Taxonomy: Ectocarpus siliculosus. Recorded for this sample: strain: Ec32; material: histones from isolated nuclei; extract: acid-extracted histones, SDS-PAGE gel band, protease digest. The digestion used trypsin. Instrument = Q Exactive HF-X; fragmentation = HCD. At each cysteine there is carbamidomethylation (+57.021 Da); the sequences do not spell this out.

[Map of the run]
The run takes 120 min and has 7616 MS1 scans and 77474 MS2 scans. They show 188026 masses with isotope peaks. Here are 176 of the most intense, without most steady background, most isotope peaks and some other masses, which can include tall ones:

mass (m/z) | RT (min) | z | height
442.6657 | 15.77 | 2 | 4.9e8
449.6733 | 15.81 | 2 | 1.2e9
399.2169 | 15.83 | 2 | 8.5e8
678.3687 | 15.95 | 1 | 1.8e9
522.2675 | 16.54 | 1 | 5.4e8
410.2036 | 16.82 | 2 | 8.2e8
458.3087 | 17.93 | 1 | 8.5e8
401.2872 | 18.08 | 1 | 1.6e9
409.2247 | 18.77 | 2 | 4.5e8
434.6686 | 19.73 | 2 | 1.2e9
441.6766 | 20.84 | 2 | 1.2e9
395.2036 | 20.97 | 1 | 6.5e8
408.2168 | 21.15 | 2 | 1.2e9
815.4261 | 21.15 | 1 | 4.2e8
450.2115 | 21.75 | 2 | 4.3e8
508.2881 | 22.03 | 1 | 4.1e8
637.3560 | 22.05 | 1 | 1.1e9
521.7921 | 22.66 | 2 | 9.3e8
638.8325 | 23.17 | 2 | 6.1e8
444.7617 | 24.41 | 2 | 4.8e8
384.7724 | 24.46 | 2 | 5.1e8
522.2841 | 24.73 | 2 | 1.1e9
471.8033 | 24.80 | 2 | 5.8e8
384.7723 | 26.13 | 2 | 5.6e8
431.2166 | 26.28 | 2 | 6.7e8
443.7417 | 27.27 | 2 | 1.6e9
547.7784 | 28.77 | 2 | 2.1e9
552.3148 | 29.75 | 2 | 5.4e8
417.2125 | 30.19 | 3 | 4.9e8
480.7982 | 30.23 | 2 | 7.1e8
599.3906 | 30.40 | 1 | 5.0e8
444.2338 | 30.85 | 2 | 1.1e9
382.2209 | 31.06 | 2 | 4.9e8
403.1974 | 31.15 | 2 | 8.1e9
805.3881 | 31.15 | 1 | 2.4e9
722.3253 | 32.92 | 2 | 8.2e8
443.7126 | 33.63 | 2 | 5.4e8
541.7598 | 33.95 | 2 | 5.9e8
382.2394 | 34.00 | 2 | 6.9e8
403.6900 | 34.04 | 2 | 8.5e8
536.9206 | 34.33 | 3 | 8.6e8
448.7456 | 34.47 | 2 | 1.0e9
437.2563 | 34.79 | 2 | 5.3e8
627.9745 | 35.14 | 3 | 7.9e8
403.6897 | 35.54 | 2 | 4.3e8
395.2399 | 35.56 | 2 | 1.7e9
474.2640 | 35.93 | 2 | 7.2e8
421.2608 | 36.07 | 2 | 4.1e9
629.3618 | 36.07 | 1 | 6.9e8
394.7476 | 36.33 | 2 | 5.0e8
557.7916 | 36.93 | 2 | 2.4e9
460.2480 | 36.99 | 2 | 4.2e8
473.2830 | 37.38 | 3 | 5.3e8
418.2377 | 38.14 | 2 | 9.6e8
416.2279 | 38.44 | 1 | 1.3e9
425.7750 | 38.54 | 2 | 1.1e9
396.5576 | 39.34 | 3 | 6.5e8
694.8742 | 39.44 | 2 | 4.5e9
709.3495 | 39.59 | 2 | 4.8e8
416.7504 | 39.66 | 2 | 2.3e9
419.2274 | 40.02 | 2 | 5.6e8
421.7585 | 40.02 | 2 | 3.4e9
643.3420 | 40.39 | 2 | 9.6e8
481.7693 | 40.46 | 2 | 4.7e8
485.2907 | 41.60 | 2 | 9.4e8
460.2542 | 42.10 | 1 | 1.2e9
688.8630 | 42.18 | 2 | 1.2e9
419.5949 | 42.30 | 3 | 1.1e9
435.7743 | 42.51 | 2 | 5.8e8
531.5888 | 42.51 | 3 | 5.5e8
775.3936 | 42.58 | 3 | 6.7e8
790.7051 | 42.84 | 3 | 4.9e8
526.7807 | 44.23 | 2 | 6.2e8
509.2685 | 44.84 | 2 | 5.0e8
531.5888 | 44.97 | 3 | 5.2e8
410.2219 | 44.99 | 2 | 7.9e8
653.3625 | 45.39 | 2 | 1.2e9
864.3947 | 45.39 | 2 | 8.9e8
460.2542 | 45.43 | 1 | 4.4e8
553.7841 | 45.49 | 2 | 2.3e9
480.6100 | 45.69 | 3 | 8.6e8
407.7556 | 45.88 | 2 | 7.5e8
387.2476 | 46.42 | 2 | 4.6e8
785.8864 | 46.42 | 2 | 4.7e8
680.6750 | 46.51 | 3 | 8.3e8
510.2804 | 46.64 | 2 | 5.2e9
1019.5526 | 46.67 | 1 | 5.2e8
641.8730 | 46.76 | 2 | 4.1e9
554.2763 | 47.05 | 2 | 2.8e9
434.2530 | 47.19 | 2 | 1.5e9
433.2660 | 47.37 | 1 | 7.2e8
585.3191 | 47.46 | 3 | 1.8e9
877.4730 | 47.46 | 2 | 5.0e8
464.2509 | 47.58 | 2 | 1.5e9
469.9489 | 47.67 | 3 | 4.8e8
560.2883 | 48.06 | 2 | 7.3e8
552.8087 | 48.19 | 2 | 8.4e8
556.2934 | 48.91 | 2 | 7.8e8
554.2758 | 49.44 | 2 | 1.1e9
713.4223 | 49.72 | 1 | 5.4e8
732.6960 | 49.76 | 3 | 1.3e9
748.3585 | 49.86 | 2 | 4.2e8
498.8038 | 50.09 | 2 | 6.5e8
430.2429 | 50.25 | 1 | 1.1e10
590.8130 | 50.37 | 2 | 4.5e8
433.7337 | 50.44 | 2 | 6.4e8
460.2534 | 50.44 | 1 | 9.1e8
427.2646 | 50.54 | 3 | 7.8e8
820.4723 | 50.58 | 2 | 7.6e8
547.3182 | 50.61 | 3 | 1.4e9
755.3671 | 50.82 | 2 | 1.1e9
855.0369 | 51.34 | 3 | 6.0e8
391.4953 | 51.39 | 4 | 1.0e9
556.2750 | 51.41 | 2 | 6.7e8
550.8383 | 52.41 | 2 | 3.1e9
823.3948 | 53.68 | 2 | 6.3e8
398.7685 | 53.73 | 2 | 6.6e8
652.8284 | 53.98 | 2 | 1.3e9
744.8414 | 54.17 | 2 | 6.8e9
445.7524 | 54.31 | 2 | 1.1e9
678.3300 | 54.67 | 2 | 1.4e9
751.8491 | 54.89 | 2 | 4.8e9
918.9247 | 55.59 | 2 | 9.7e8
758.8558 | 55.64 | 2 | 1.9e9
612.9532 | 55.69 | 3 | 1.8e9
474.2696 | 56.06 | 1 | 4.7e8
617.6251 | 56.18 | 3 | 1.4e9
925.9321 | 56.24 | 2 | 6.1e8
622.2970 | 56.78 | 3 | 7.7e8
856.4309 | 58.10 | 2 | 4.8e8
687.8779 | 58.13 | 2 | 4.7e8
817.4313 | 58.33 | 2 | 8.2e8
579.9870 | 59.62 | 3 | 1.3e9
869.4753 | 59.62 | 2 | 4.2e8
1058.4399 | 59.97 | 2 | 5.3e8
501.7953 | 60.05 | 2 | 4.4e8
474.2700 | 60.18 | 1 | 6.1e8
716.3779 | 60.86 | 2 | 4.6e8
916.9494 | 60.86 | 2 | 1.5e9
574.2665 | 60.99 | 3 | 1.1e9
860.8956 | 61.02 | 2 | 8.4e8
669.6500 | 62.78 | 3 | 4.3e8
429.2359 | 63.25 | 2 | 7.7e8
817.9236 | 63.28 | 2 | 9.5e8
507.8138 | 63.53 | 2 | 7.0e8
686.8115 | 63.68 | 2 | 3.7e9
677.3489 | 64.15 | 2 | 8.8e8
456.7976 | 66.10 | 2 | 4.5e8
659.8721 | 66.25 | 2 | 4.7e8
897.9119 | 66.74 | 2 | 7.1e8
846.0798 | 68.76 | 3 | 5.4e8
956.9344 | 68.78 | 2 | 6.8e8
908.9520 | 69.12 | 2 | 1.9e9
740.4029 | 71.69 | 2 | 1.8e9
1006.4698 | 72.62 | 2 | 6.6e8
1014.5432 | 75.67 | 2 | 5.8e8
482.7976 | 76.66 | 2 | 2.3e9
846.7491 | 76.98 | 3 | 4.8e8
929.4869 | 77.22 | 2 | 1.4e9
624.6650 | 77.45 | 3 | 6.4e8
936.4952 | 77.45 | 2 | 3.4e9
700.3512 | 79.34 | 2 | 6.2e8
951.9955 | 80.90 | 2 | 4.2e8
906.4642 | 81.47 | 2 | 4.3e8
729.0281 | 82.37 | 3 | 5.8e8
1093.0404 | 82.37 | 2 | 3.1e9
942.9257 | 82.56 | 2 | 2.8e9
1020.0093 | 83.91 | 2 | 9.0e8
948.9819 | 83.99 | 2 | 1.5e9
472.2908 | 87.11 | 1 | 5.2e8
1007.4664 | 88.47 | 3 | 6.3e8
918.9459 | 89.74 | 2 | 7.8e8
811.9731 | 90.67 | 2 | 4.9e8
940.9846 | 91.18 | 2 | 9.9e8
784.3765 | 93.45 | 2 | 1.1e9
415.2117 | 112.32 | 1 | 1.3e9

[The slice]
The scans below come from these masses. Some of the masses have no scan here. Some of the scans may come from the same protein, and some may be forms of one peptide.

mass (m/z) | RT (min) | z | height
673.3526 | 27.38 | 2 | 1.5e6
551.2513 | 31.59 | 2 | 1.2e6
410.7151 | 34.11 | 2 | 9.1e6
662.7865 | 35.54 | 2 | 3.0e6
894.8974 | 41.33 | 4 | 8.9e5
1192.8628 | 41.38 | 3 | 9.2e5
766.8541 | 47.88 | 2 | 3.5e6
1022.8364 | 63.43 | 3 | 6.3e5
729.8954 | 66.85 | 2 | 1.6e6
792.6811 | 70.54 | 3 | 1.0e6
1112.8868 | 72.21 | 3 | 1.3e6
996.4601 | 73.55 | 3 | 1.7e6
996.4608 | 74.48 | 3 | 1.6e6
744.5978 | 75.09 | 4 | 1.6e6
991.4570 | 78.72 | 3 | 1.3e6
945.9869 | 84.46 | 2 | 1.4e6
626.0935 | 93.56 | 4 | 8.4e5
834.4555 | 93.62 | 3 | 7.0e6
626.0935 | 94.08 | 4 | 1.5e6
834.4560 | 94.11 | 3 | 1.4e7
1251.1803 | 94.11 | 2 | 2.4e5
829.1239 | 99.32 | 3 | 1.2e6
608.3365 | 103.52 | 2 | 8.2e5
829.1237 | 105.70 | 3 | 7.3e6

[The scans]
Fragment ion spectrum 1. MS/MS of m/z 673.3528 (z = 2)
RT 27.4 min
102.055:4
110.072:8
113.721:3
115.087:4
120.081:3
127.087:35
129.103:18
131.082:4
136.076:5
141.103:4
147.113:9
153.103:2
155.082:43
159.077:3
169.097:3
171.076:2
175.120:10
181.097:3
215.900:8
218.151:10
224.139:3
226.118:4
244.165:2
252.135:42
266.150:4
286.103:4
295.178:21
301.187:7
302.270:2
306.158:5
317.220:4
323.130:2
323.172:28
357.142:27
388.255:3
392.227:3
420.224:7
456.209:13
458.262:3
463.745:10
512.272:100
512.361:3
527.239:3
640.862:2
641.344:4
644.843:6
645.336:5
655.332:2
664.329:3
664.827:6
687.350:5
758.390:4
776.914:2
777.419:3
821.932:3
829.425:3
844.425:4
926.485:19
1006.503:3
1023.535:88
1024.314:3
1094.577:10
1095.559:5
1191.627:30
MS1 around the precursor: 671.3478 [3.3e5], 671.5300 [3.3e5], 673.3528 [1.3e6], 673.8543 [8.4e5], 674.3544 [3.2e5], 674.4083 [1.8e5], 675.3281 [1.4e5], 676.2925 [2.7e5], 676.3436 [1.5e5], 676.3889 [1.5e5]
Match: GPPAPPAAGQQQAR (confidence 99%)
From: SH3 domain-containing protein (Esi_0145_0034, D8LF98)
What each peak is:
127.09 → a2
141.10 → int(PA-CO)
155.08 → b2
169.10 → int(PA)
175.12 → y1
224.14 → a3
252.14 → b3
266.15 → int(PPA)
295.18 → a4
323.17 → b4
392.23 → a5
420.22 → b5
463.75 → y9++
512.27 → y10++
641.34 → b8-H2O
644.84 → y13++
687.35 → y6
758.39 → y7
829.43 → y8
844.43 → b10
926.49 → y9
1006.50 → y10-NH3
1023.54 → y10
1094.58 → y11
1191.63 → y12

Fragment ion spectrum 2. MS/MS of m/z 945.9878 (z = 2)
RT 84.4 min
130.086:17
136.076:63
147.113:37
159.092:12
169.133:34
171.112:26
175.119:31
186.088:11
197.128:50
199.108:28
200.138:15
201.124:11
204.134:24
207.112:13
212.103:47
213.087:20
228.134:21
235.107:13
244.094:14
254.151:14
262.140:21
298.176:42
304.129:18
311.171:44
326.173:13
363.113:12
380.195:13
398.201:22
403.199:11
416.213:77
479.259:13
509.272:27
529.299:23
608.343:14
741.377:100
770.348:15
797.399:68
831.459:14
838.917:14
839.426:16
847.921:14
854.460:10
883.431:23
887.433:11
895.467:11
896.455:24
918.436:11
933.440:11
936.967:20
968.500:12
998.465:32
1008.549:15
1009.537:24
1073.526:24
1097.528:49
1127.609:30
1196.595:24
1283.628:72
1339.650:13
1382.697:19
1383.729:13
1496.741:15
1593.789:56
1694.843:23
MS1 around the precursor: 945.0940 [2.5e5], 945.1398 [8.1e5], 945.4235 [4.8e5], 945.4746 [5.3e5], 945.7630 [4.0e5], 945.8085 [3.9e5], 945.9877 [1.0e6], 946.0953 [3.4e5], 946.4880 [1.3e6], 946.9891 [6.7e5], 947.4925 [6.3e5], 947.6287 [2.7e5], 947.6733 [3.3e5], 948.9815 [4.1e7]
Match: no peptide assigned

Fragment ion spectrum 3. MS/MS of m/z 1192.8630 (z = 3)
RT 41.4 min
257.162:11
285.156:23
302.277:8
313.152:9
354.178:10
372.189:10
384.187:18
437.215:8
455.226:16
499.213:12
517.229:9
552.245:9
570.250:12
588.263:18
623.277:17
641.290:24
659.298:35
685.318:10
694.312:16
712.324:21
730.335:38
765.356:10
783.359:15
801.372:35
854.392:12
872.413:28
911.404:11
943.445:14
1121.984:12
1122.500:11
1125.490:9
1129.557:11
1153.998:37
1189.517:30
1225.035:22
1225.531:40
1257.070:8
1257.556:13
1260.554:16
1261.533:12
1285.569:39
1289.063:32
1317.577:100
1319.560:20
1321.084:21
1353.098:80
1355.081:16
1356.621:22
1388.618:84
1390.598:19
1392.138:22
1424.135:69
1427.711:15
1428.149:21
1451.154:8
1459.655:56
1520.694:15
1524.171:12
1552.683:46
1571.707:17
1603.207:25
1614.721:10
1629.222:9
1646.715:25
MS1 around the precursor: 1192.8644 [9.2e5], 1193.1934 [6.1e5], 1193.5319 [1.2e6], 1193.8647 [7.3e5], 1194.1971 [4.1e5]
Match: AAAASTGEAAAAGGAAAGGQQDEEEAEEEM[Oxidation]RPVSGTGR (confidence 90%)
From: Uncharacterized protein (Esi_0289_0036, D7FV70)
What each peak is:
257.16 → a4
285.16 → b4
354.18 → b5-H2O
372.19 → b5
455.23 → b6-H2O
641.29 → b8-H2O
659.30 → b8
712.32 → b9-H2O
730.34 → b9
783.36 → b10-H2O
801.37 → b10
872.41 → b11
911.40 → y16++
943.45 → b12
1125.49 → y20++
1154.00 → y21++
1189.52 → y22++
1225.04 → y23++
1225.53 → y23++ iso1
1257.07 → y25-CH4SO++
1260.55 → y24++
1285.57 → y26-CH4SO++
1289.06 → y25++
1317.58 → y26++
1353.10 → y27++
1356.62 → y28-CH4SO++
1388.62 → y28++
1392.14 → y29-CH4SO++
1424.14 → y29++
1451.15 → y30-NH3++
1459.66 → y30++
1520.69 → y32-CH4SO++
1524.17 → y31++
1552.68 → y32++
1603.21 → y33++
1614.72 → y34-CH4SO++
1646.72 → y34++

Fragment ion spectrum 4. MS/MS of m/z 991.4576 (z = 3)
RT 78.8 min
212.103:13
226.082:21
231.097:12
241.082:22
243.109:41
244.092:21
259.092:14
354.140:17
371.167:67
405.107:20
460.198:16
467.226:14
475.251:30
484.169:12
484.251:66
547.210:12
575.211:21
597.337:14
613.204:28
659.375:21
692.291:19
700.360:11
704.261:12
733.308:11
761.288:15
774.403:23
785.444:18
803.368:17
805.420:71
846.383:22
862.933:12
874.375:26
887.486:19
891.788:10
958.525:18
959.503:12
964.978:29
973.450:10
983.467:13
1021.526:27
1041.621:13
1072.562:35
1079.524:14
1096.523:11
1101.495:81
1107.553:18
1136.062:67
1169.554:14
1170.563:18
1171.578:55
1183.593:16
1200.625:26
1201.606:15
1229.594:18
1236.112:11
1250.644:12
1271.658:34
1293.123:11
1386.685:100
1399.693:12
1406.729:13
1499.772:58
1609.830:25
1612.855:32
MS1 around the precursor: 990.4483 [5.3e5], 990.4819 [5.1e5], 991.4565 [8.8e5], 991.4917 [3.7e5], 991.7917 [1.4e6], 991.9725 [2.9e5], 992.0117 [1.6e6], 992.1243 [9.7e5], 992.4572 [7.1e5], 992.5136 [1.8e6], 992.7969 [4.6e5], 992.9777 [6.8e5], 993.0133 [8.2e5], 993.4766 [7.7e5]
Match: Q[Deamidated]EENEAGGDLGFDPLGLKPSNPESWER (confidence 98%)
From: Light harvesting complex protein (LHCP5, D8LDI3)
What each peak is:
231.10 → a2
241.08 → b2-H2O
259.09 → b2
484.17 → b4-H2O
613.20 → b5-H2O
700.36 → y12++
803.37 → y6
805.42 → y14++
862.93 → y15++
964.98 → y17++
1021.53 → y18++
1101.50 → y9
1107.55 → y20++
1136.06 → y21++
1171.58 → y22++
1229.59 → y10
1236.11 → y23++
1293.12 → y24++
1399.69 → y12
1609.83 → y14

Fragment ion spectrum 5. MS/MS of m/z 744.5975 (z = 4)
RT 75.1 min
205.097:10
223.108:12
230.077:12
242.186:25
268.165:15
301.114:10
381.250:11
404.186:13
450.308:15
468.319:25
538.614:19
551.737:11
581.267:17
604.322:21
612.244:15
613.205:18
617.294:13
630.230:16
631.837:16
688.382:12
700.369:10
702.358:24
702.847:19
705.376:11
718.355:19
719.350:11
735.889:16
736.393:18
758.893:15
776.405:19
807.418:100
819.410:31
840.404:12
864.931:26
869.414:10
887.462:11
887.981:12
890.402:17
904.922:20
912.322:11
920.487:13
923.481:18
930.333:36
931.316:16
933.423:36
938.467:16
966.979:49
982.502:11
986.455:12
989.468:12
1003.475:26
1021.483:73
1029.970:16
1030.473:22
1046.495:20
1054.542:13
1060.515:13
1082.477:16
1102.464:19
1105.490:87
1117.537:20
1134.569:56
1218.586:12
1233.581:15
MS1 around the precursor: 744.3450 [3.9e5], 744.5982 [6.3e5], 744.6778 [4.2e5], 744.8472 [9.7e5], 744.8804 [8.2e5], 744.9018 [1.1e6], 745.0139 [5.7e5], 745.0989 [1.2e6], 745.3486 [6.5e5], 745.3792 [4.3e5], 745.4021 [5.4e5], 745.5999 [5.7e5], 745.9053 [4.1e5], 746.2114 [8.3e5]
Match: QEENEAGGDLGFDPLGLKPSNPESW[Trp->Kynurenin]ER (confidence 35%); other (confidence 65%)
From: Light harvesting complex protein (LHCP5, D8LDI3), if the peptide is right
What each peak is:
230.08 → int(GGD)
268.17 → int(PLG)
301.11 → int(AGGD)
381.25 → int(PLGL)
404.19 → y6++
538.61 → y14+++
581.27 → y4
613.21 → b5-NH3
617.29 → y10++
630.23 → b5
702.36 → y12++
758.89 → y13++
807.42 → y14++
864.93 → y15++
912.32 → b9-H2O
930.33 → b9
938.47 → y16++
966.98 → y17++
1105.49 → y9
1233.58 → y10

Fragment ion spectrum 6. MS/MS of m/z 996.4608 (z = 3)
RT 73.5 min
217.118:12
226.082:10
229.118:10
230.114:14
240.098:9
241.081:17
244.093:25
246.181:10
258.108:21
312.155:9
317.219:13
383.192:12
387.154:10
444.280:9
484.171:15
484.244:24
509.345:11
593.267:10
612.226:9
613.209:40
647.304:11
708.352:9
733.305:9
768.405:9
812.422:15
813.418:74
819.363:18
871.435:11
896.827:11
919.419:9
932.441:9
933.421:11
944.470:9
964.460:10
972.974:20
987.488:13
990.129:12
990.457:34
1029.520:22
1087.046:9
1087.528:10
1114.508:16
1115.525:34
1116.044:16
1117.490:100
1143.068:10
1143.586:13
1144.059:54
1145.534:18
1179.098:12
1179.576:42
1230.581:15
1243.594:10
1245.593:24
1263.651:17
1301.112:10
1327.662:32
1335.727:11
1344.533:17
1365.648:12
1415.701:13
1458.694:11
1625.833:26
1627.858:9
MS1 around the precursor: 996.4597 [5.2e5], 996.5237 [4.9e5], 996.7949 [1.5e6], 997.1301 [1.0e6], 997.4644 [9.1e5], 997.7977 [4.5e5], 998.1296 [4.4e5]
Match: QEENEAGGDLGFDPLGLKPSNPESW[Oxidation]ER (confidence 70%); other (confidence 30%)
From: Light harvesting complex protein (LHCP5, D8LDI3), if the peptide is right
What each peak is:
226.08 → int(EN-H2O)
229.12 → int(DL)
230.11 → a2
240.10 → b2-H2O
241.08 → b2-NH3
244.09 → int(EN)
258.11 → b2
383.19 → int(DPLG)
387.15 → b3
484.17 → b4-NH3
509.35 → int(PLGLK)
593.27 → y4
612.23 → b5-H2O
613.21 → b5-NH3
708.35 → y12++
813.42 → y14++
819.36 → y6
933.42 → y7
944.47 → y16++
964.46 → y17-NH3++
972.97 → y17++
990.46 → p-H2O+++
1029.52 → y18++
1087.05 → y19++
1115.53 → y20++
1117.49 → y9
1144.06 → y21++
1179.58 → y22++
1245.59 → y10
1301.11 → y24++
1344.53 → b13-H2O
1365.65 → y25++
1415.70 → y12
1625.83 → y14

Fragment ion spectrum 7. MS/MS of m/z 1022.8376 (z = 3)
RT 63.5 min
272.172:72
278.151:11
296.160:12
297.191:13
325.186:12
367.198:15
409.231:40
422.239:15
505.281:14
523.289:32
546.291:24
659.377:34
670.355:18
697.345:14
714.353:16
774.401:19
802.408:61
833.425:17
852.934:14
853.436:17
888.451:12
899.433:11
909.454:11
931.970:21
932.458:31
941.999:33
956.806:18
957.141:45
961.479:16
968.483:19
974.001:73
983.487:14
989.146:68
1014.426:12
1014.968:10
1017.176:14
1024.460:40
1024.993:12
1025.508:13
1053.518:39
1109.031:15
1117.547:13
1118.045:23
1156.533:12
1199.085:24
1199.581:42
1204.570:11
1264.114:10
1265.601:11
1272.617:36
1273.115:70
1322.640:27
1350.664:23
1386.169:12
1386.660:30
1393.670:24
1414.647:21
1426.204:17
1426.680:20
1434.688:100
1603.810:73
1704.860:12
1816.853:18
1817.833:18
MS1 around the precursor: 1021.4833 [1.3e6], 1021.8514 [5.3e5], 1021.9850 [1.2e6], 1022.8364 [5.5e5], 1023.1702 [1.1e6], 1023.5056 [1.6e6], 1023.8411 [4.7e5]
Match: no confident match

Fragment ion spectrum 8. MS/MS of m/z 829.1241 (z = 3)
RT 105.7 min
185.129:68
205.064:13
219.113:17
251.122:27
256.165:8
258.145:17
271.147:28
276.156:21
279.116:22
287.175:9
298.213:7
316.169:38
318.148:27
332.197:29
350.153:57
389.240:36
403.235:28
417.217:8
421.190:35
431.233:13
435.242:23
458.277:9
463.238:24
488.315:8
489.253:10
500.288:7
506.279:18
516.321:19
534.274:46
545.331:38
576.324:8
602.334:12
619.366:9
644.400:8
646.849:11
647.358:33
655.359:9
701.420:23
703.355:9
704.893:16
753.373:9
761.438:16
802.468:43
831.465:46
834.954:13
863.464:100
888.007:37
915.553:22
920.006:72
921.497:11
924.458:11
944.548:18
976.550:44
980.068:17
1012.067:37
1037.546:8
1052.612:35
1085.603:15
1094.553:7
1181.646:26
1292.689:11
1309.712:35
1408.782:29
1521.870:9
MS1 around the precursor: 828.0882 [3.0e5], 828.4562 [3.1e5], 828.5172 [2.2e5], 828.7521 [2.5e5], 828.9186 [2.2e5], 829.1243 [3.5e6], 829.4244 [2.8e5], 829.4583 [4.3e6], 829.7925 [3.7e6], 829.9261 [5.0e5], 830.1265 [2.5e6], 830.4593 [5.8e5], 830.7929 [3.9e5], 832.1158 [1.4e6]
Match: LAMFAILGM[Oxidation]IVQEHITGVGVLEK (confidence 99%)
From: Light harvesting complex protein (LHCP5, D8LDI3)
What each peak is:
185.13 → b2
205.06 → int(GM[Oxidation])
219.11 → int(FA)
251.12 → int(MF-CO)
256.17 → int(VGV)
258.15 → y2-H2O
276.16 → y2
279.12 → int(MF)
298.21 → int(AIL)
316.17 → b3
318.15 → int(LGM[Oxidation])
332.20 → int(FAI)
350.15 → int(AMF)
389.24 → y3
417.22 → int(GM[Oxidation]IV)
421.19 → int(AMFA)
431.23 → int(ILGM[Oxidation])
435.24 → a4
458.28 → y9++
463.24 → b4
506.28 → a5
534.27 → b5
545.33 → y5
619.37 → a6
644.40 → y6
646.85 → y12-NH3++
647.36 → b6
655.36 → y12++
701.42 → y7
704.89 → y13++
761.44 → y14++
802.47 → y8
831.47 → y16-CH4SO++
834.95 → y15++
863.46 → y16++
888.01 → y17-CH4SO++
915.55 → y9
920.01 → y17++
944.55 → y18-CH4SO++
976.55 → y18++
980.07 → y19-CH4SO++
1012.07 → y19++
1052.61 → y10
1085.60 → y20++
1181.65 → y11
1292.69 → y12-NH3
1309.71 → y12
1408.78 → y13
1521.87 → y14

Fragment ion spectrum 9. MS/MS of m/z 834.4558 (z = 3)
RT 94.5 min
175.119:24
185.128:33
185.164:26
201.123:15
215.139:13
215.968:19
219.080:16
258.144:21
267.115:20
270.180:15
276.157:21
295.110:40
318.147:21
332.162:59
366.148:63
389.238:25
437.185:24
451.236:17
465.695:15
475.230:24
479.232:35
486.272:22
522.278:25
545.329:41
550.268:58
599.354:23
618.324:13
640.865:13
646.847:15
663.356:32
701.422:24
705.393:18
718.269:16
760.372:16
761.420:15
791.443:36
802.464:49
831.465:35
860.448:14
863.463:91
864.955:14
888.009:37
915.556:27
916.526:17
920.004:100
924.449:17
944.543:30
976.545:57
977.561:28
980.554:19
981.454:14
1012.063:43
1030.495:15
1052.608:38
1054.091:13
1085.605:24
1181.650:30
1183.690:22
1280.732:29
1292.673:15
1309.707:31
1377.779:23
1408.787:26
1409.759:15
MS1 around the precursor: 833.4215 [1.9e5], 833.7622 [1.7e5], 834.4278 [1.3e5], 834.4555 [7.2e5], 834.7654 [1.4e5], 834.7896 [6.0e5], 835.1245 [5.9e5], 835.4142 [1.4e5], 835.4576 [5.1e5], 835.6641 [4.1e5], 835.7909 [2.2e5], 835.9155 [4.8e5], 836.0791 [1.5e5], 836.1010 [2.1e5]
Relative to scan 8, the neutral mass is about 16.00 Da heavier. Shared peaks include scan 8's y11, y12, y13, y16++, y17++, y18++, y19++ and y20++. Shifted by that mass: that scan's b3 to 332.16, b4 to 479.23, b5 to 550.27, b6 to 663.36.
Match: LAM[Oxidation]FAILGM[Oxidation]IVQEHITGVGVLEK (confidence 99%)
From: Light harvesting complex protein (LHCP5, D8LDI3)
What each peak is:
185.13 → b2
215.14 → int(IT)
219.08 → int(AM[Oxidation])
258.14 → y2-H2O
267.12 → int(M[Oxidation]F-CO)
270.18 → int(GVL)
276.16 → y2
295.11 → int(M[Oxidation]F)
318.15 → int(LGM[Oxidation])
332.16 → b3
366.15 → int(AM[Oxidation]F)
389.24 → y3
437.19 → int(AM[Oxidation]FA)
451.24 → a4
479.23 → b4
486.27 → b5-CH4SO
545.33 → y5
550.27 → b5
599.35 → b6-CH4SO
646.85 → y12-NH3++
663.36 → b6
701.42 → y7
802.46 → y8
831.47 → y16-CH4SO++
863.46 → y16++
888.01 → y17-CH4SO++
915.56 → y9
920.00 → y17++
944.54 → y18-CH4SO++
976.55 → y18++
1012.06 → y19++
1052.61 → y10
1085.61 → y20++
1181.65 → y11
1292.67 → y12-NH3
1309.71 → y12
1408.79 → y13

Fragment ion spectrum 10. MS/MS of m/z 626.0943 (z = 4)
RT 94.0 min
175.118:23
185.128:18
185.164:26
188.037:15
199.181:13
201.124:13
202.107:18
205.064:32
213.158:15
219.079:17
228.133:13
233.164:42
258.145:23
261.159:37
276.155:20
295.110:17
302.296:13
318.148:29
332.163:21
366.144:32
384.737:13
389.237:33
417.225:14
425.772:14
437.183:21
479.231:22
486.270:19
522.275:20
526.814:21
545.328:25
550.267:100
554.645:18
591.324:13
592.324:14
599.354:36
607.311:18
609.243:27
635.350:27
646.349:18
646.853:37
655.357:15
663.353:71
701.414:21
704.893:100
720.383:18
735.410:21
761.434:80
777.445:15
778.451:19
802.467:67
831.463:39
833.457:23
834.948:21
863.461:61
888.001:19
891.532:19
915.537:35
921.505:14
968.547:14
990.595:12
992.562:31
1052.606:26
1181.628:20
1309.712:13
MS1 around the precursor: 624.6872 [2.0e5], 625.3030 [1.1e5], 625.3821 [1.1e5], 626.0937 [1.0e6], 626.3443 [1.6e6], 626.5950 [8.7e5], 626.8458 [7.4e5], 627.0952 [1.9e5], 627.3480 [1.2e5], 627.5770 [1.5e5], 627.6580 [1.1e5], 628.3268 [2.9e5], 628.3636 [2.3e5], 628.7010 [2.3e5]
The same neutral mass as scan 9, at another charge. The peaks in common include that scan's y2, y3, y5, y7, y8, y10, y12 and y16++.
Match: LAM[Oxidation]FAILGM[Oxidation]IVQEHITGVGVLEK (confidence 99%)
From: Light harvesting complex protein (LHCP5, D8LDI3)
What each peak is:
185.13 → b2
185.16 → int(IV-CO)
205.06 → int(GM[Oxidation])
213.16 → int(IV)
219.08 → int(AM[Oxidation])
228.13 → int(VQ)
258.15 → y2-H2O
276.16 → y2
295.11 → int(M[Oxidation]F)
318.15 → int(LGM[Oxidation])
332.16 → b3
366.14 → int(AM[Oxidation]F)
389.24 → y3
437.18 → int(AM[Oxidation]FA)
479.23 → b4
486.27 → b5-CH4SO
522.28 → a5
545.33 → y5
550.27 → b5
591.32 → y11++
599.35 → b6-CH4SO
646.35 → y12-H2O++
655.36 → y12++
663.35 → b6
701.41 → y7
704.89 → y13++
761.43 → y14++
802.47 → y8
831.46 → y16-CH4SO++
833.46 → b8
834.95 → y15++
863.46 → y16++
1052.61 → y10
1309.71 → y12

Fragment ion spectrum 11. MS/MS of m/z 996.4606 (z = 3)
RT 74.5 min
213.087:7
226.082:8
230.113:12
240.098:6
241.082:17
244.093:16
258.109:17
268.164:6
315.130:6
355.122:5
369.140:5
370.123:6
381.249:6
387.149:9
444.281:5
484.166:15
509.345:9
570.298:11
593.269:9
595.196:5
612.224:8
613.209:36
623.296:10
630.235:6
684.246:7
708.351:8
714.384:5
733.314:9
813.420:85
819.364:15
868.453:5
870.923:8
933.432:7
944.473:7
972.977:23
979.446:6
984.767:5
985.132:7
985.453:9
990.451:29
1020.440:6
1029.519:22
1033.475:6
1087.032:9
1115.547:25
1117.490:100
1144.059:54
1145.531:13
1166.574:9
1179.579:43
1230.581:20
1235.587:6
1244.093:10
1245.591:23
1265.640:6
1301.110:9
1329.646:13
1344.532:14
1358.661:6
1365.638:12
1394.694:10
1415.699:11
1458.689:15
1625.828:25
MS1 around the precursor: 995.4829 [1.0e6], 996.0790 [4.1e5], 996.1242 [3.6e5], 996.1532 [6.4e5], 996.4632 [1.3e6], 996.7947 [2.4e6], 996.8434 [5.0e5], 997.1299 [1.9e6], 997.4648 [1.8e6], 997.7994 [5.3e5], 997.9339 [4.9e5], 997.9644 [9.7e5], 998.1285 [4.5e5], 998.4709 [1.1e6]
Match: QEENEAGGDLGFDPLGLKPSNPESW[Oxidation]ER (confidence 70%); other (confidence 30%)
From: Light harvesting complex protein (LHCP5, D8LDI3), if the peptide is right
What each peak is:
213.09 → int(DP)
226.08 → int(EN-H2O)
230.11 → a2
240.10 → b2-H2O
241.08 → b2-NH3
244.09 → int(EN)
258.11 → b2
268.16 → int(PLG)
315.13 → int(NEA)
369.14 → b3-H2O
370.12 → b3-NH3
381.25 → int(PLGL)
387.15 → b3
484.17 → b4-NH3
509.35 → int(PLGLK)
593.27 → y4
612.22 → b5-H2O
613.21 → b5-NH3
623.30 → y10++
630.24 → b5
684.25 → b6-NH3
708.35 → y12++
813.42 → y14++
819.36 → y6
870.92 → y15++
944.47 → y16++
972.98 → y17++
990.45 → p-H2O+++
1020.44 → y8
1029.52 → y18++
1087.03 → y19++
1115.55 → y20++
1117.49 → y9
1144.06 → y21++
1179.58 → y22++
1235.59 → y23-NH3++
1244.09 → y23++
1245.59 → y10
1301.11 → y24++
1344.53 → b13-H2O
1358.66 → y11
1365.64 → y25++
1415.70 → y12
1625.83 → y14

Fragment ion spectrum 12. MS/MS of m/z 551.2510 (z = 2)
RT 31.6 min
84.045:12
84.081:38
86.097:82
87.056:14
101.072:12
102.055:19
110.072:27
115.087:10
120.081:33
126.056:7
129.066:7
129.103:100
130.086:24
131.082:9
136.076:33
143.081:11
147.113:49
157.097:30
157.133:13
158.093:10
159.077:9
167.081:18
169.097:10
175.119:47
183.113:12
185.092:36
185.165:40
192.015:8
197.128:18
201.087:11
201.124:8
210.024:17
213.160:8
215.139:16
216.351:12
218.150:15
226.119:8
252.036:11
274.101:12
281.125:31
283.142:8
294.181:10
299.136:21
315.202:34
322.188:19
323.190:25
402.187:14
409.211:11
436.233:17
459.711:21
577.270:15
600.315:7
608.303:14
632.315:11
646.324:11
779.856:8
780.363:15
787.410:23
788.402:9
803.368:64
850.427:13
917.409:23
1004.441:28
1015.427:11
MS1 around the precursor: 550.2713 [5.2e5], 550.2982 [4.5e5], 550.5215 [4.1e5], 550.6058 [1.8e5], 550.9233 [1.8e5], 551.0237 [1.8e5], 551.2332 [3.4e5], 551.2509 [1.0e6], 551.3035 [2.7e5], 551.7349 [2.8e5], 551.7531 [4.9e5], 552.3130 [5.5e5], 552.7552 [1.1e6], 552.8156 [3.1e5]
Match: PSNPESWER (confidence 99%)
From: Light harvesting complex protein (LHCP5, D8LDI3)
What each peak is:
84.05 → immonium E-H2O
87.06 → immonium N
102.06 → immonium E
157.10 → a2
158.09 → y1-NH3
167.08 → b2-H2O
175.12 → y1
185.09 → b2
281.13 → b3-H2O
299.14 → b3
402.19 → y6++
577.27 → y4
803.37 → y6
917.41 → y7
1004.44 → y8

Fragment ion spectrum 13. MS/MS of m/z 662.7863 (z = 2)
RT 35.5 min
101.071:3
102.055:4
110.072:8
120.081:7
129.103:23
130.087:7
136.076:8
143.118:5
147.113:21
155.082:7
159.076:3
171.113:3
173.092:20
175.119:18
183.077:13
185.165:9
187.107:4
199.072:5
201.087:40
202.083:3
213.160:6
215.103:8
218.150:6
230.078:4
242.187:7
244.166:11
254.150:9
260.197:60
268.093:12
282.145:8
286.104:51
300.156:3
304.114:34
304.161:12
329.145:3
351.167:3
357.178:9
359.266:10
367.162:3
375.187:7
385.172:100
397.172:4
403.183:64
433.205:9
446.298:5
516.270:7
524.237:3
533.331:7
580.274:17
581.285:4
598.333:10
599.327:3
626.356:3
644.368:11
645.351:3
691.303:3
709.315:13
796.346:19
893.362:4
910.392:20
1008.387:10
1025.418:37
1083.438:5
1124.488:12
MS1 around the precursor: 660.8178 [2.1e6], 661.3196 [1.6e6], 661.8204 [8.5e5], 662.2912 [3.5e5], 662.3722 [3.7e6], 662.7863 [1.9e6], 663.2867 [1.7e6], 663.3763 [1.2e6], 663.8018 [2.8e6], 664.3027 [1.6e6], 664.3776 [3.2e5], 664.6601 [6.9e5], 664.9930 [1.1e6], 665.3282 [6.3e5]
Match: EAVDNSEFEER (confidence 99%)
From: SH3 domain-containing protein (Esi_0145_0034, D8LF98)
What each peak is:
102.06 → a1
120.08 → immonium F
173.09 → a2
175.12 → y1
183.08 → b2-H2O
201.09 → b2
282.15 → b3-H2O
300.16 → b3
304.16 → y2
329.15 → int(VDN)
397.17 → b4-H2O
433.21 → y3
580.27 → y4
691.30 → y5-H2O
709.32 → y5
796.35 → y6
893.36 → y7-NH3
910.39 → y7
1008.39 → y8-NH3
1025.42 → y8
1124.49 → y9

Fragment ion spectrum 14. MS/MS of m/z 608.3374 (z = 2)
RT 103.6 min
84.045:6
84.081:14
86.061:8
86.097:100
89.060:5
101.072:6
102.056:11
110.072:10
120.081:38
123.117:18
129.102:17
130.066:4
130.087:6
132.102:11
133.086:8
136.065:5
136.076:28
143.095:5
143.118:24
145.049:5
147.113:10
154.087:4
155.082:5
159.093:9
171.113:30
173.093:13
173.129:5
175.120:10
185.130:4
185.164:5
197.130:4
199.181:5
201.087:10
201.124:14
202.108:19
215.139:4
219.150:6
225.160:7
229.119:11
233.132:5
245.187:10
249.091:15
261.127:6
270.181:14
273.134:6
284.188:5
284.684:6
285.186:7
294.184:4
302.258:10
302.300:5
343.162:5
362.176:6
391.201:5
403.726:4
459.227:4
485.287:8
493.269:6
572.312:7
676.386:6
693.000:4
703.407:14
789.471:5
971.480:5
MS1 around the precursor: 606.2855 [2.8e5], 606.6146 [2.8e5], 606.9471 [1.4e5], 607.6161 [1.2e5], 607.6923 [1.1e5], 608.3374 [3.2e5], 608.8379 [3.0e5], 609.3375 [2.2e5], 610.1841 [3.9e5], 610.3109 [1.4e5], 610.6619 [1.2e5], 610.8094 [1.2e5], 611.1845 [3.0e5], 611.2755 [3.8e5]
Match: GLVENPLTM[Oxidation]LL (confidence 99%)
From: Dihydrolipoamide acetyltransferase (Esi_0322_0032, D8LL62)
What each peak is:
84.05 → immonium E-H2O
86.10 → immonium L/I
102.06 → immonium E
132.10 → y1
143.12 → a2
171.11 → b2
245.19 → y2
270.18 → b3
343.16 → int(VEN)
362.18 → int(LTM[Oxidation])
459.23 → int(PLTM[Oxidation])
493.27 → y4
572.31 → int(PLTM[Oxidation]L)
703.41 → y6
971.48 → b9

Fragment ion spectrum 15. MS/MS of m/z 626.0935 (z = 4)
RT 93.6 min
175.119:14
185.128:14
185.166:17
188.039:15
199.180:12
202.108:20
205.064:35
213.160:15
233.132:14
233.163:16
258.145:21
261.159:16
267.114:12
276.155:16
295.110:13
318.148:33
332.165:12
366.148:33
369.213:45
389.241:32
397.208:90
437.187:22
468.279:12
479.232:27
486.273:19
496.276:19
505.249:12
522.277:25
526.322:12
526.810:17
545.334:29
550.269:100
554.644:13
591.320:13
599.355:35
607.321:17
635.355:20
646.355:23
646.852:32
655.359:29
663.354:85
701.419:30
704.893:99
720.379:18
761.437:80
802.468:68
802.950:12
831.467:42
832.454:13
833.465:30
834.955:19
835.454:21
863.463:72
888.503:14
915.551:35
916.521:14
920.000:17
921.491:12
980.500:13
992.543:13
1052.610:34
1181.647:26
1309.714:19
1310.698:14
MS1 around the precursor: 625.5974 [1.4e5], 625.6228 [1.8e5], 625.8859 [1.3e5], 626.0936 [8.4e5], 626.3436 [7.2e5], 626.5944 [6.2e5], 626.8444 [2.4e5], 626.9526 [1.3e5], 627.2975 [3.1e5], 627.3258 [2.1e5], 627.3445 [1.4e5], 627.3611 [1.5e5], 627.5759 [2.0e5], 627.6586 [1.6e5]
Same neutral mass as scan 9, in a different charge state. The peaks in common include that scan's y7, y8, y9, y10, y11, y12, y16++ and y17++.
Match: LAM[Oxidation]FAILGM[Oxidation]IVQEHITGVGVLEK (confidence 99%)
From: Light harvesting complex protein (LHCP5, D8LDI3)
What each peak is:
185.13 → b2
185.17 → int(IV-CO)
205.06 → int(GM[Oxidation])
213.16 → int(IV)
258.15 → y2-H2O
276.16 → y2
295.11 → int(M[Oxidation]F)
318.15 → int(LGM[Oxidation])
332.17 → b3
366.15 → int(AM[Oxidation]F)
389.24 → y3
437.19 → int(AM[Oxidation]FA)
479.23 → b4
486.27 → b5-CH4SO
522.28 → a5
526.81 → y10++
545.33 → y5
550.27 → b5
599.36 → b6-CH4SO
635.36 → a6
646.36 → y12-H2O++
646.85 → y12-NH3++
655.36 → y12++
663.35 → b6
701.42 → y7
704.89 → y13++
761.44 → y14++
802.47 → y8
802.95 → y15-CH4SO++
831.47 → y16-CH4SO++
833.47 → b8
834.96 → y15++
835.45 → y15++ iso1
863.46 → y16++
915.55 → y9
920.00 → y17++
980.50 → b9
1052.61 → y10
1181.65 → y11
1309.71 → y12

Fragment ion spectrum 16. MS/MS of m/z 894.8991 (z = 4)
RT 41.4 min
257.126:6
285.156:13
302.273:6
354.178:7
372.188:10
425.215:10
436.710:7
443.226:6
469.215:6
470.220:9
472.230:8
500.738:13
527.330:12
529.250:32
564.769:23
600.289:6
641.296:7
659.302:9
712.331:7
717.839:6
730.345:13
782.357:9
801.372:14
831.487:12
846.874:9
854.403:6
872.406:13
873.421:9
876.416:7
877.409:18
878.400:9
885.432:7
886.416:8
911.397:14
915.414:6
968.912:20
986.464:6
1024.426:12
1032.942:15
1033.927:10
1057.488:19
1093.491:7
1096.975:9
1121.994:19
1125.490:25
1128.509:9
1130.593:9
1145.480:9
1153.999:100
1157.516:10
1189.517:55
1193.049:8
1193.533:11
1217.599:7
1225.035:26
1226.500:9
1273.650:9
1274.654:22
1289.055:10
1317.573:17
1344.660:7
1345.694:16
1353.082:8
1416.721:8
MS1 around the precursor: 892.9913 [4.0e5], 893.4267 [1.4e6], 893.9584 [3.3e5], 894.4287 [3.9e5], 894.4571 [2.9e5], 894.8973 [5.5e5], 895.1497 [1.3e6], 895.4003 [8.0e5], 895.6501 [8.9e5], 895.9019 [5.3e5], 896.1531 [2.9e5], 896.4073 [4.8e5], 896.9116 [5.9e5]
Same neutral mass as scan 3, in a different charge state and at about the same time. Shared peaks include that scan's y16++, y20++, y21++, y22++, y23++, y25++, y26++ and y27++.
Match: AAAASTGEAAAAGGAAAGGQQDEEEAEEEM[Oxidation]RPVSGTGR (confidence 99%)
From: Uncharacterized protein (Esi_0289_0036, D7FV70)
What each peak is:
257.13 → int(QQ)
285.16 → b4
354.18 → b5-H2O
372.19 → b5
641.30 → b8-H2O
659.30 → b8
712.33 → b9-H2O
717.84 → y13++
730.35 → b9
782.36 → y14++
801.37 → b10
846.87 → y15++
854.40 → b11-H2O
872.41 → b11
911.40 → y16++
968.91 → y17++
1024.43 → y18-NH3++
1032.94 → y18++
1057.49 → b14
1096.98 → y19++
1121.99 → y21-CH4SO++
1125.49 → y20++
1128.51 → b15
1145.48 → y21-NH3++
1154.00 → y21++
1157.52 → y22-CH4SO++
1189.52 → y22++
1225.04 → y23++
1289.06 → y25++
1317.57 → y26++
1353.08 → y27++

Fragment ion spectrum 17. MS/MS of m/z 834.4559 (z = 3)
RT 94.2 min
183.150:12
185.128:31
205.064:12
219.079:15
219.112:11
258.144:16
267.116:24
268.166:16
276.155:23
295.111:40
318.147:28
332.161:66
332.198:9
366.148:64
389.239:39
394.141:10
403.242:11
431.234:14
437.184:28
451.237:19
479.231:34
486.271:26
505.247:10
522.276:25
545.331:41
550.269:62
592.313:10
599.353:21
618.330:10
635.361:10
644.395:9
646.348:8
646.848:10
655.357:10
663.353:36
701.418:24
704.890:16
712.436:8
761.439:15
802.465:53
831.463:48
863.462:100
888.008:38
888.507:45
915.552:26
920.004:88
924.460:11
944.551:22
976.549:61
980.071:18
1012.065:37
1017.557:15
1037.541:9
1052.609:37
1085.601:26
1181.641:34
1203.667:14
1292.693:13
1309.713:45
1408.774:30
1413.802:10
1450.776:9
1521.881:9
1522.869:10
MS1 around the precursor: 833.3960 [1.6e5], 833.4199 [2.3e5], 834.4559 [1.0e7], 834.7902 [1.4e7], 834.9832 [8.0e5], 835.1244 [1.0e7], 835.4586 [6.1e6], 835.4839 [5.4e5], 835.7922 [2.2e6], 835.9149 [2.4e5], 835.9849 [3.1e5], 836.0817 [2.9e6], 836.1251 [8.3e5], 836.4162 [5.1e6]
Same precursor as scan 9 and at about the same time. Shared peaks include that scan's y11, y12, y13, y16++, y17++, y18++, y19++ and y20++.
Match: LAM[Oxidation]FAILGM[Oxidation]IVQEHITGVGVLEK (confidence 99%)
From: Light harvesting complex protein (LHCP5, D8LDI3)
What each peak is:
185.13 → b2
205.06 → int(GM[Oxidation])
219.08 → int(AM[Oxidation])
219.11 → int(FA)
258.14 → y2-H2O
267.12 → int(M[Oxidation]F-CO)
268.17 → b3-CH4SO
276.16 → y2
295.11 → int(M[Oxidation]F)
318.15 → int(LGM[Oxidation])
332.16 → b3
332.20 → int(FAI)
366.15 → int(AM[Oxidation]F)
389.24 → y3
431.23 → int(ILGM[Oxidation])
437.18 → int(AM[Oxidation]FA)
451.24 → a4
479.23 → b4
486.27 → b5-CH4SO
522.28 → a5
545.33 → y5
550.27 → b5
599.35 → b6-CH4SO
635.36 → a6
644.40 → y6
646.35 → y12-H2O++
646.85 → y12-NH3++
655.36 → y12++
663.35 → b6
701.42 → y7
704.89 → y13++
712.44 → b7-CH4SO
761.44 → y14++
802.47 → y8
831.46 → y16-CH4SO++
863.46 → y16++
888.01 → y17-CH4SO++
888.51 → y17-CH4SO++ iso1
915.55 → y9
920.00 → y17++
944.55 → y18-CH4SO++
976.55 → y18++
980.07 → y19-CH4SO++
1012.07 → y19++
1052.61 → y10
1085.60 → y20++
1181.64 → y11
1292.69 → y12-NH3
1309.71 → y12
1408.77 → y13

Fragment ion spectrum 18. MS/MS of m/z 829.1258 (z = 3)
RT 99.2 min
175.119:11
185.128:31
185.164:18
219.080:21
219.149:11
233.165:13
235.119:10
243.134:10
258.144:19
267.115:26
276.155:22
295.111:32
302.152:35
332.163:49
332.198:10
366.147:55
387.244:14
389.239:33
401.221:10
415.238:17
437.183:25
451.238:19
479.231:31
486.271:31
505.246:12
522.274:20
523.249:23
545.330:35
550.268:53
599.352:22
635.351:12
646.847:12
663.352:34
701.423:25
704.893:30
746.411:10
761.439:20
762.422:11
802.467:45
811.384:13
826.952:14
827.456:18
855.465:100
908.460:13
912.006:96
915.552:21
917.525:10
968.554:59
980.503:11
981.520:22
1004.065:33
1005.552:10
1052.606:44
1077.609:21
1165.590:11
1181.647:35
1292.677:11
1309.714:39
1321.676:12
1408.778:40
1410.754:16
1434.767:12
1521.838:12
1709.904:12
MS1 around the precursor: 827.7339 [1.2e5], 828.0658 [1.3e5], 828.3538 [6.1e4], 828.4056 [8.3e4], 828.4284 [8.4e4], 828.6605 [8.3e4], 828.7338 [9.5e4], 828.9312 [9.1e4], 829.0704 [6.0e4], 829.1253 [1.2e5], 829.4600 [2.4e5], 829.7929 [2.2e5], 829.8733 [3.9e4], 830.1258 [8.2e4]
The same precursor as scan 8, but 7 min earlier. A modification may sit on another residue here, which would move the fragments between the two sites. Recurring here: scan 8's y8, y9, y10, y11, y12, y13, y13++ and y14++.
Match: LAM[Oxidation]FAILGMIVQEHITGVGVLEK (confidence 99%)
From: Light harvesting complex protein (LHCP5, D8LDI3)
What each peak is:
185.13 → b2
219.08 → int(AM[Oxidation])
243.13 → int(LE)
258.14 → y2-H2O
267.12 → int(M[Oxidation]F-CO)
276.16 → y2
295.11 → int(M[Oxidation]F)
302.15 → int(LGM)
332.16 → b3
332.20 → int(FAI)
366.15 → int(AM[Oxidation]F)
389.24 → y3
401.22 → int(GMIV)
415.24 → int(ILGM)
437.18 → int(AM[Oxidation]FA)
451.24 → a4
479.23 → b4
486.27 → b5-CH4SO
522.27 → a5
545.33 → y5
550.27 → b5
599.35 → b6-CH4SO
646.85 → y12-NH3++
663.35 → b6
701.42 → y7
704.89 → y13++
761.44 → y14++
802.47 → y8
826.95 → y15++
827.46 → y15++ iso1
855.47 → y16++
912.01 → y17++
915.55 → y9
968.55 → y18++
1004.07 → y19++
1052.61 → y10
1077.61 → y20++
1181.65 → y11
1292.68 → y12-NH3
1309.71 → y12
1408.78 → y13
1709.90 → y16

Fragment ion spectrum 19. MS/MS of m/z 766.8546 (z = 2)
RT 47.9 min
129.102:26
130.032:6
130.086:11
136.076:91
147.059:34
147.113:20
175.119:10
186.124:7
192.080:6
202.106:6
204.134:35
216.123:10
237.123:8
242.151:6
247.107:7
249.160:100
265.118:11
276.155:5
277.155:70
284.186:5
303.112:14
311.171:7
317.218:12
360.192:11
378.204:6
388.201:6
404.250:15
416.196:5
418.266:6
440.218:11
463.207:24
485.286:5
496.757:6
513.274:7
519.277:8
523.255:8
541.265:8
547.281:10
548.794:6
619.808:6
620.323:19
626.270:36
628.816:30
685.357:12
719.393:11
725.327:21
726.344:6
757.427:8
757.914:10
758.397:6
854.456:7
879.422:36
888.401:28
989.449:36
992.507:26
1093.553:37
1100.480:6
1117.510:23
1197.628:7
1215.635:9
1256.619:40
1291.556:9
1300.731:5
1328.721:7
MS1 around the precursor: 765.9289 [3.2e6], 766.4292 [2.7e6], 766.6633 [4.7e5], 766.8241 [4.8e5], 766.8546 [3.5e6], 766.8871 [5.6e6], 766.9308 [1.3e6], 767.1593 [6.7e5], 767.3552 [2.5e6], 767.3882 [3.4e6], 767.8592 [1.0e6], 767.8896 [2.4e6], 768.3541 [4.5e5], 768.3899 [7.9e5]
Match: none found
Some peaks fit a peptide that may have been co-isolated: YLYTLCVTDKEK, charge 2, m/z 766.89; its peaks: y1 147.11, y2 276.16, b2 277.16, y3 404.25, b3 440.22, y4 519.28, b4 541.27, y5 620.32, y6 719.39, y7 879.42, y8 992.51, y9 1093.55, y10 1256.62

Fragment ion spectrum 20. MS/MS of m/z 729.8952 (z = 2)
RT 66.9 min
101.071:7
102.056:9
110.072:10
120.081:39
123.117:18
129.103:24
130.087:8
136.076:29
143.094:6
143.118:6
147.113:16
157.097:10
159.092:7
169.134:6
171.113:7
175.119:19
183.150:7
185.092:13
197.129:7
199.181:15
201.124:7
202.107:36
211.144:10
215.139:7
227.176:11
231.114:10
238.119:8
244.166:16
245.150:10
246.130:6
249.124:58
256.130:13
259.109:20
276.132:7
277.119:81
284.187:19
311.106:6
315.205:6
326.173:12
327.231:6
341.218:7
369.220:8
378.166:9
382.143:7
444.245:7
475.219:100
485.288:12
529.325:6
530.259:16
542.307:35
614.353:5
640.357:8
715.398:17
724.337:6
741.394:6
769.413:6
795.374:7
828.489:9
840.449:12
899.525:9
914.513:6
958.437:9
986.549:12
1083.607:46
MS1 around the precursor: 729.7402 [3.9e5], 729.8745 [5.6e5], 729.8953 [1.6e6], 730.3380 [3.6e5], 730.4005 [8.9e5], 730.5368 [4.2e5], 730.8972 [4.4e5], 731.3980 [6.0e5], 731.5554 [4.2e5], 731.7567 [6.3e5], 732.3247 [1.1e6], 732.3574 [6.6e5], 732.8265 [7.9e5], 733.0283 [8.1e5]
Match: EFVPSAITAVEAPK (confidence 99%)
From: Dihydrolipoamide acetyltransferase (Esi_0322_0032, D8LL62)
What each peak is:
102.06 → a1
120.08 → immonium F
129.10 → y1-H2O
130.09 → y1-NH3
143.12 → int(AV-CO)
147.11 → y1
157.10 → int(PS-CO)
169.13 → int(VP-CO)
171.11 → int(AV)
185.09 → int(PS)
197.13 → int(VP)
215.14 → int(IT)
238.12 → int(PSA-H2O)
244.17 → y2
249.12 → a2
256.13 → int(PSA)
259.11 → b2-H2O
277.12 → b2
315.21 → y3
444.25 → y4
542.31 → y11++
614.35 → y6
715.40 → y7
828.49 → y8
899.53 → y9
986.55 → y10
1083.61 → y11

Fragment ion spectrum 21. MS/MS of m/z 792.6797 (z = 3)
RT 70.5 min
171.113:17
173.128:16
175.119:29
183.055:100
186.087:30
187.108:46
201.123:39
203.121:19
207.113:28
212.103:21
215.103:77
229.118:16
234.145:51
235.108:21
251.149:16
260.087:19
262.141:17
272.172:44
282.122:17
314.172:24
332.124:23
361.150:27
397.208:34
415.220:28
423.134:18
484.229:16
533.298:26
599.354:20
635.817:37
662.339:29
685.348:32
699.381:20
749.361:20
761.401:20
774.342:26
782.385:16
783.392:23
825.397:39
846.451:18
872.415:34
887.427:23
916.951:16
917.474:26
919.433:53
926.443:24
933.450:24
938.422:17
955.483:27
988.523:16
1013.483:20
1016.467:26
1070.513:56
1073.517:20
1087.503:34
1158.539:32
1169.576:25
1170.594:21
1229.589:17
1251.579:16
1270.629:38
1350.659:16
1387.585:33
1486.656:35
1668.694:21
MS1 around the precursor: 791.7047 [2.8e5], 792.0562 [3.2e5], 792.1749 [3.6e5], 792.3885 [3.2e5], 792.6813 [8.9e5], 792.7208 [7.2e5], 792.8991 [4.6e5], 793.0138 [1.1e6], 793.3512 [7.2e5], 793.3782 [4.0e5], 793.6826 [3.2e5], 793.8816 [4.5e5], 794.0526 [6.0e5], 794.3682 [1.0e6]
Match: unknown

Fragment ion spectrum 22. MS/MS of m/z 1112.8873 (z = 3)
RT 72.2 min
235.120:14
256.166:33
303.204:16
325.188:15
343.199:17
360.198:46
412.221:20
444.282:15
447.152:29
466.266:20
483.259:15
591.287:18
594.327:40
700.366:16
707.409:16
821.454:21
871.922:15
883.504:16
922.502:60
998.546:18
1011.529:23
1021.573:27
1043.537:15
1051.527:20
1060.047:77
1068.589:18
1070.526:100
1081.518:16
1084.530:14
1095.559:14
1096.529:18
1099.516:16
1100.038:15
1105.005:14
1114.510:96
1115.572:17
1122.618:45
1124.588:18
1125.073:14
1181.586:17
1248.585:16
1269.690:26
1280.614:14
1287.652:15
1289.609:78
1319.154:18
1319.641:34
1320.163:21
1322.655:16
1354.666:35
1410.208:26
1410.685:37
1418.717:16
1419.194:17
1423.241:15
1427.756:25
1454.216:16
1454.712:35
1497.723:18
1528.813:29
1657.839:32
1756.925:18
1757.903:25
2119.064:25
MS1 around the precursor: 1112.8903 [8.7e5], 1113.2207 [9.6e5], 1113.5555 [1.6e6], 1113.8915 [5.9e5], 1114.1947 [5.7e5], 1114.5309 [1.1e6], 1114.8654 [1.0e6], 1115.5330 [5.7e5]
Match: ALASSAQAM[Oxidation]ELEPHQVETGTFTVTNLGAYGVK (confidence 99%)
From: Dihydrolipoamide acetyltransferase (Esi_0322_0032, D8LL62)
What each peak is:
235.12 → int(PH)
256.17 → b3
303.20 → y3
325.19 → b4-H2O
343.20 → b4
412.22 → b5-H2O
466.27 → y4
483.26 → b6-H2O
591.29 → int(PHQVE)
594.33 → y6
700.37 → b8
707.41 → y7
821.45 → y8
922.50 → y9
1011.53 → y19++
1021.57 → y10
1051.53 → y20-NH3++
1060.05 → y20++
1099.52 → b21-NH3++
1115.57 → y21-H2O++
1122.62 → y11
1269.69 → y12
1319.15 → y24++
1354.67 → y25++
1418.72 → y26++
1427.76 → y14
1454.22 → y27++
1454.71 → y27++ iso1
1497.72 → y28++
1528.81 → y15
1657.84 → y16
1756.93 → y17
2119.06 → y20

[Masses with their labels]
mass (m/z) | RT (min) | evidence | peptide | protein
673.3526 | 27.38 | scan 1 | GPPAPPAAGQQQAR | SH3 domain-containing protein (D8LF98)
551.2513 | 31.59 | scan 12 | PSNPESWER | LHCP5
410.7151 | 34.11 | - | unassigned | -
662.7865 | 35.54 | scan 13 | EAVDNSEFEER | SH3 domain-containing protein (D8LF98)
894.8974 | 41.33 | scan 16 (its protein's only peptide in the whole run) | AAAASTGEAAAAGGAAAGGQQDEEEAEEEM[Oxidation]RPVSGTGR | Uncharacterized protein (D7FV70) (rests on one peptide)
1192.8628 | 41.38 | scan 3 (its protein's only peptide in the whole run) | AAAASTGEAAAAGGAAAGGQQDEEEAEEEM[Oxidation]RPVSGTGR | Uncharacterized protein (D7FV70) (rests on one peptide)
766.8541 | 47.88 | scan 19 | unassigned | -
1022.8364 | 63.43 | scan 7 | unassigned | -
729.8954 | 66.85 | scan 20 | EFVPSAITAVEAPK | Dihydrolipoamide acetyltransferase (D8LL62)
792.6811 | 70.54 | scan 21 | unassigned | -
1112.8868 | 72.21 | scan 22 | ALASSAQAM[Oxidation]ELEPHQVETGTFTVTNLGAYGVK | Dihydrolipoamide acetyltransferase (D8LL62)
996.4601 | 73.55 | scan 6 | QEENEAGGDLGFDPLGLKPSNPESW[Oxidation]ER (uncertain) | LHCP5, if the peptide is right
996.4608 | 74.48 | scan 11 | QEENEAGGDLGFDPLGLKPSNPESW[Oxidation]ER (uncertain) | LHCP5, if the peptide is right
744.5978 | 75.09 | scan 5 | QEENEAGGDLGFDPLGLKPSNPESW[Trp->Kynurenin]ER (only a guess) | LHCP5, if the peptide is right
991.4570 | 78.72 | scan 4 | Q[Deamidated]EENEAGGDLGFDPLGLKPSNPESWER | LHCP5
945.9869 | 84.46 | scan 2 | unassigned | -
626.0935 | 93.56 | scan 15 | LAM[Oxidation]FAILGM[Oxidation]IVQEHITGVGVLEK | LHCP5
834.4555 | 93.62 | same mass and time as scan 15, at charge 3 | LAM[Oxidation]FAILGM[Oxidation]IVQEHITGVGVLEK | LHCP5
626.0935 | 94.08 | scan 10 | LAM[Oxidation]FAILGM[Oxidation]IVQEHITGVGVLEK | LHCP5
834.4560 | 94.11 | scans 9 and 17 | LAM[Oxidation]FAILGM[Oxidation]IVQEHITGVGVLEK | LHCP5
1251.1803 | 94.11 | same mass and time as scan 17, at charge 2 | LAM[Oxidation]FAILGM[Oxidation]IVQEHITGVGVLEK | LHCP5
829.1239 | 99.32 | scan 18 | LAM[Oxidation]FAILGMIVQEHITGVGVLEK | LHCP5
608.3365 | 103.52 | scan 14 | GLVENPLTM[Oxidation]LL | Dihydrolipoamide acetyltransferase (D8LL62)
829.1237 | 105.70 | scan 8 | LAMFAILGM[Oxidation]IVQEHITGVGVLEK | LHCP5

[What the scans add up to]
- Scans 1 and 13: 2 peptides of SH3 domain-containing protein (Esi_0145_0034, D8LF98). These scans cover residues 68-78 and 395-408 of its 459 residues.
- Scans 4, 8, 9, 10, 12, 15, 17 and 18: 3 peptides of Light harvesting complex protein (LHCP5, D8LDI3). These scans cover residues 164-190 and 201-223 of its 231 residues. Scans 5, 6 and 11 may belong here too.
- Scans 14, 20 and 22: 3 peptides of Dihydrolipoamide acetyltransferase (Esi_0322_0032, D8LL62). These scans cover residues 29-42, 188-219 and 285-295 of its 295 residues.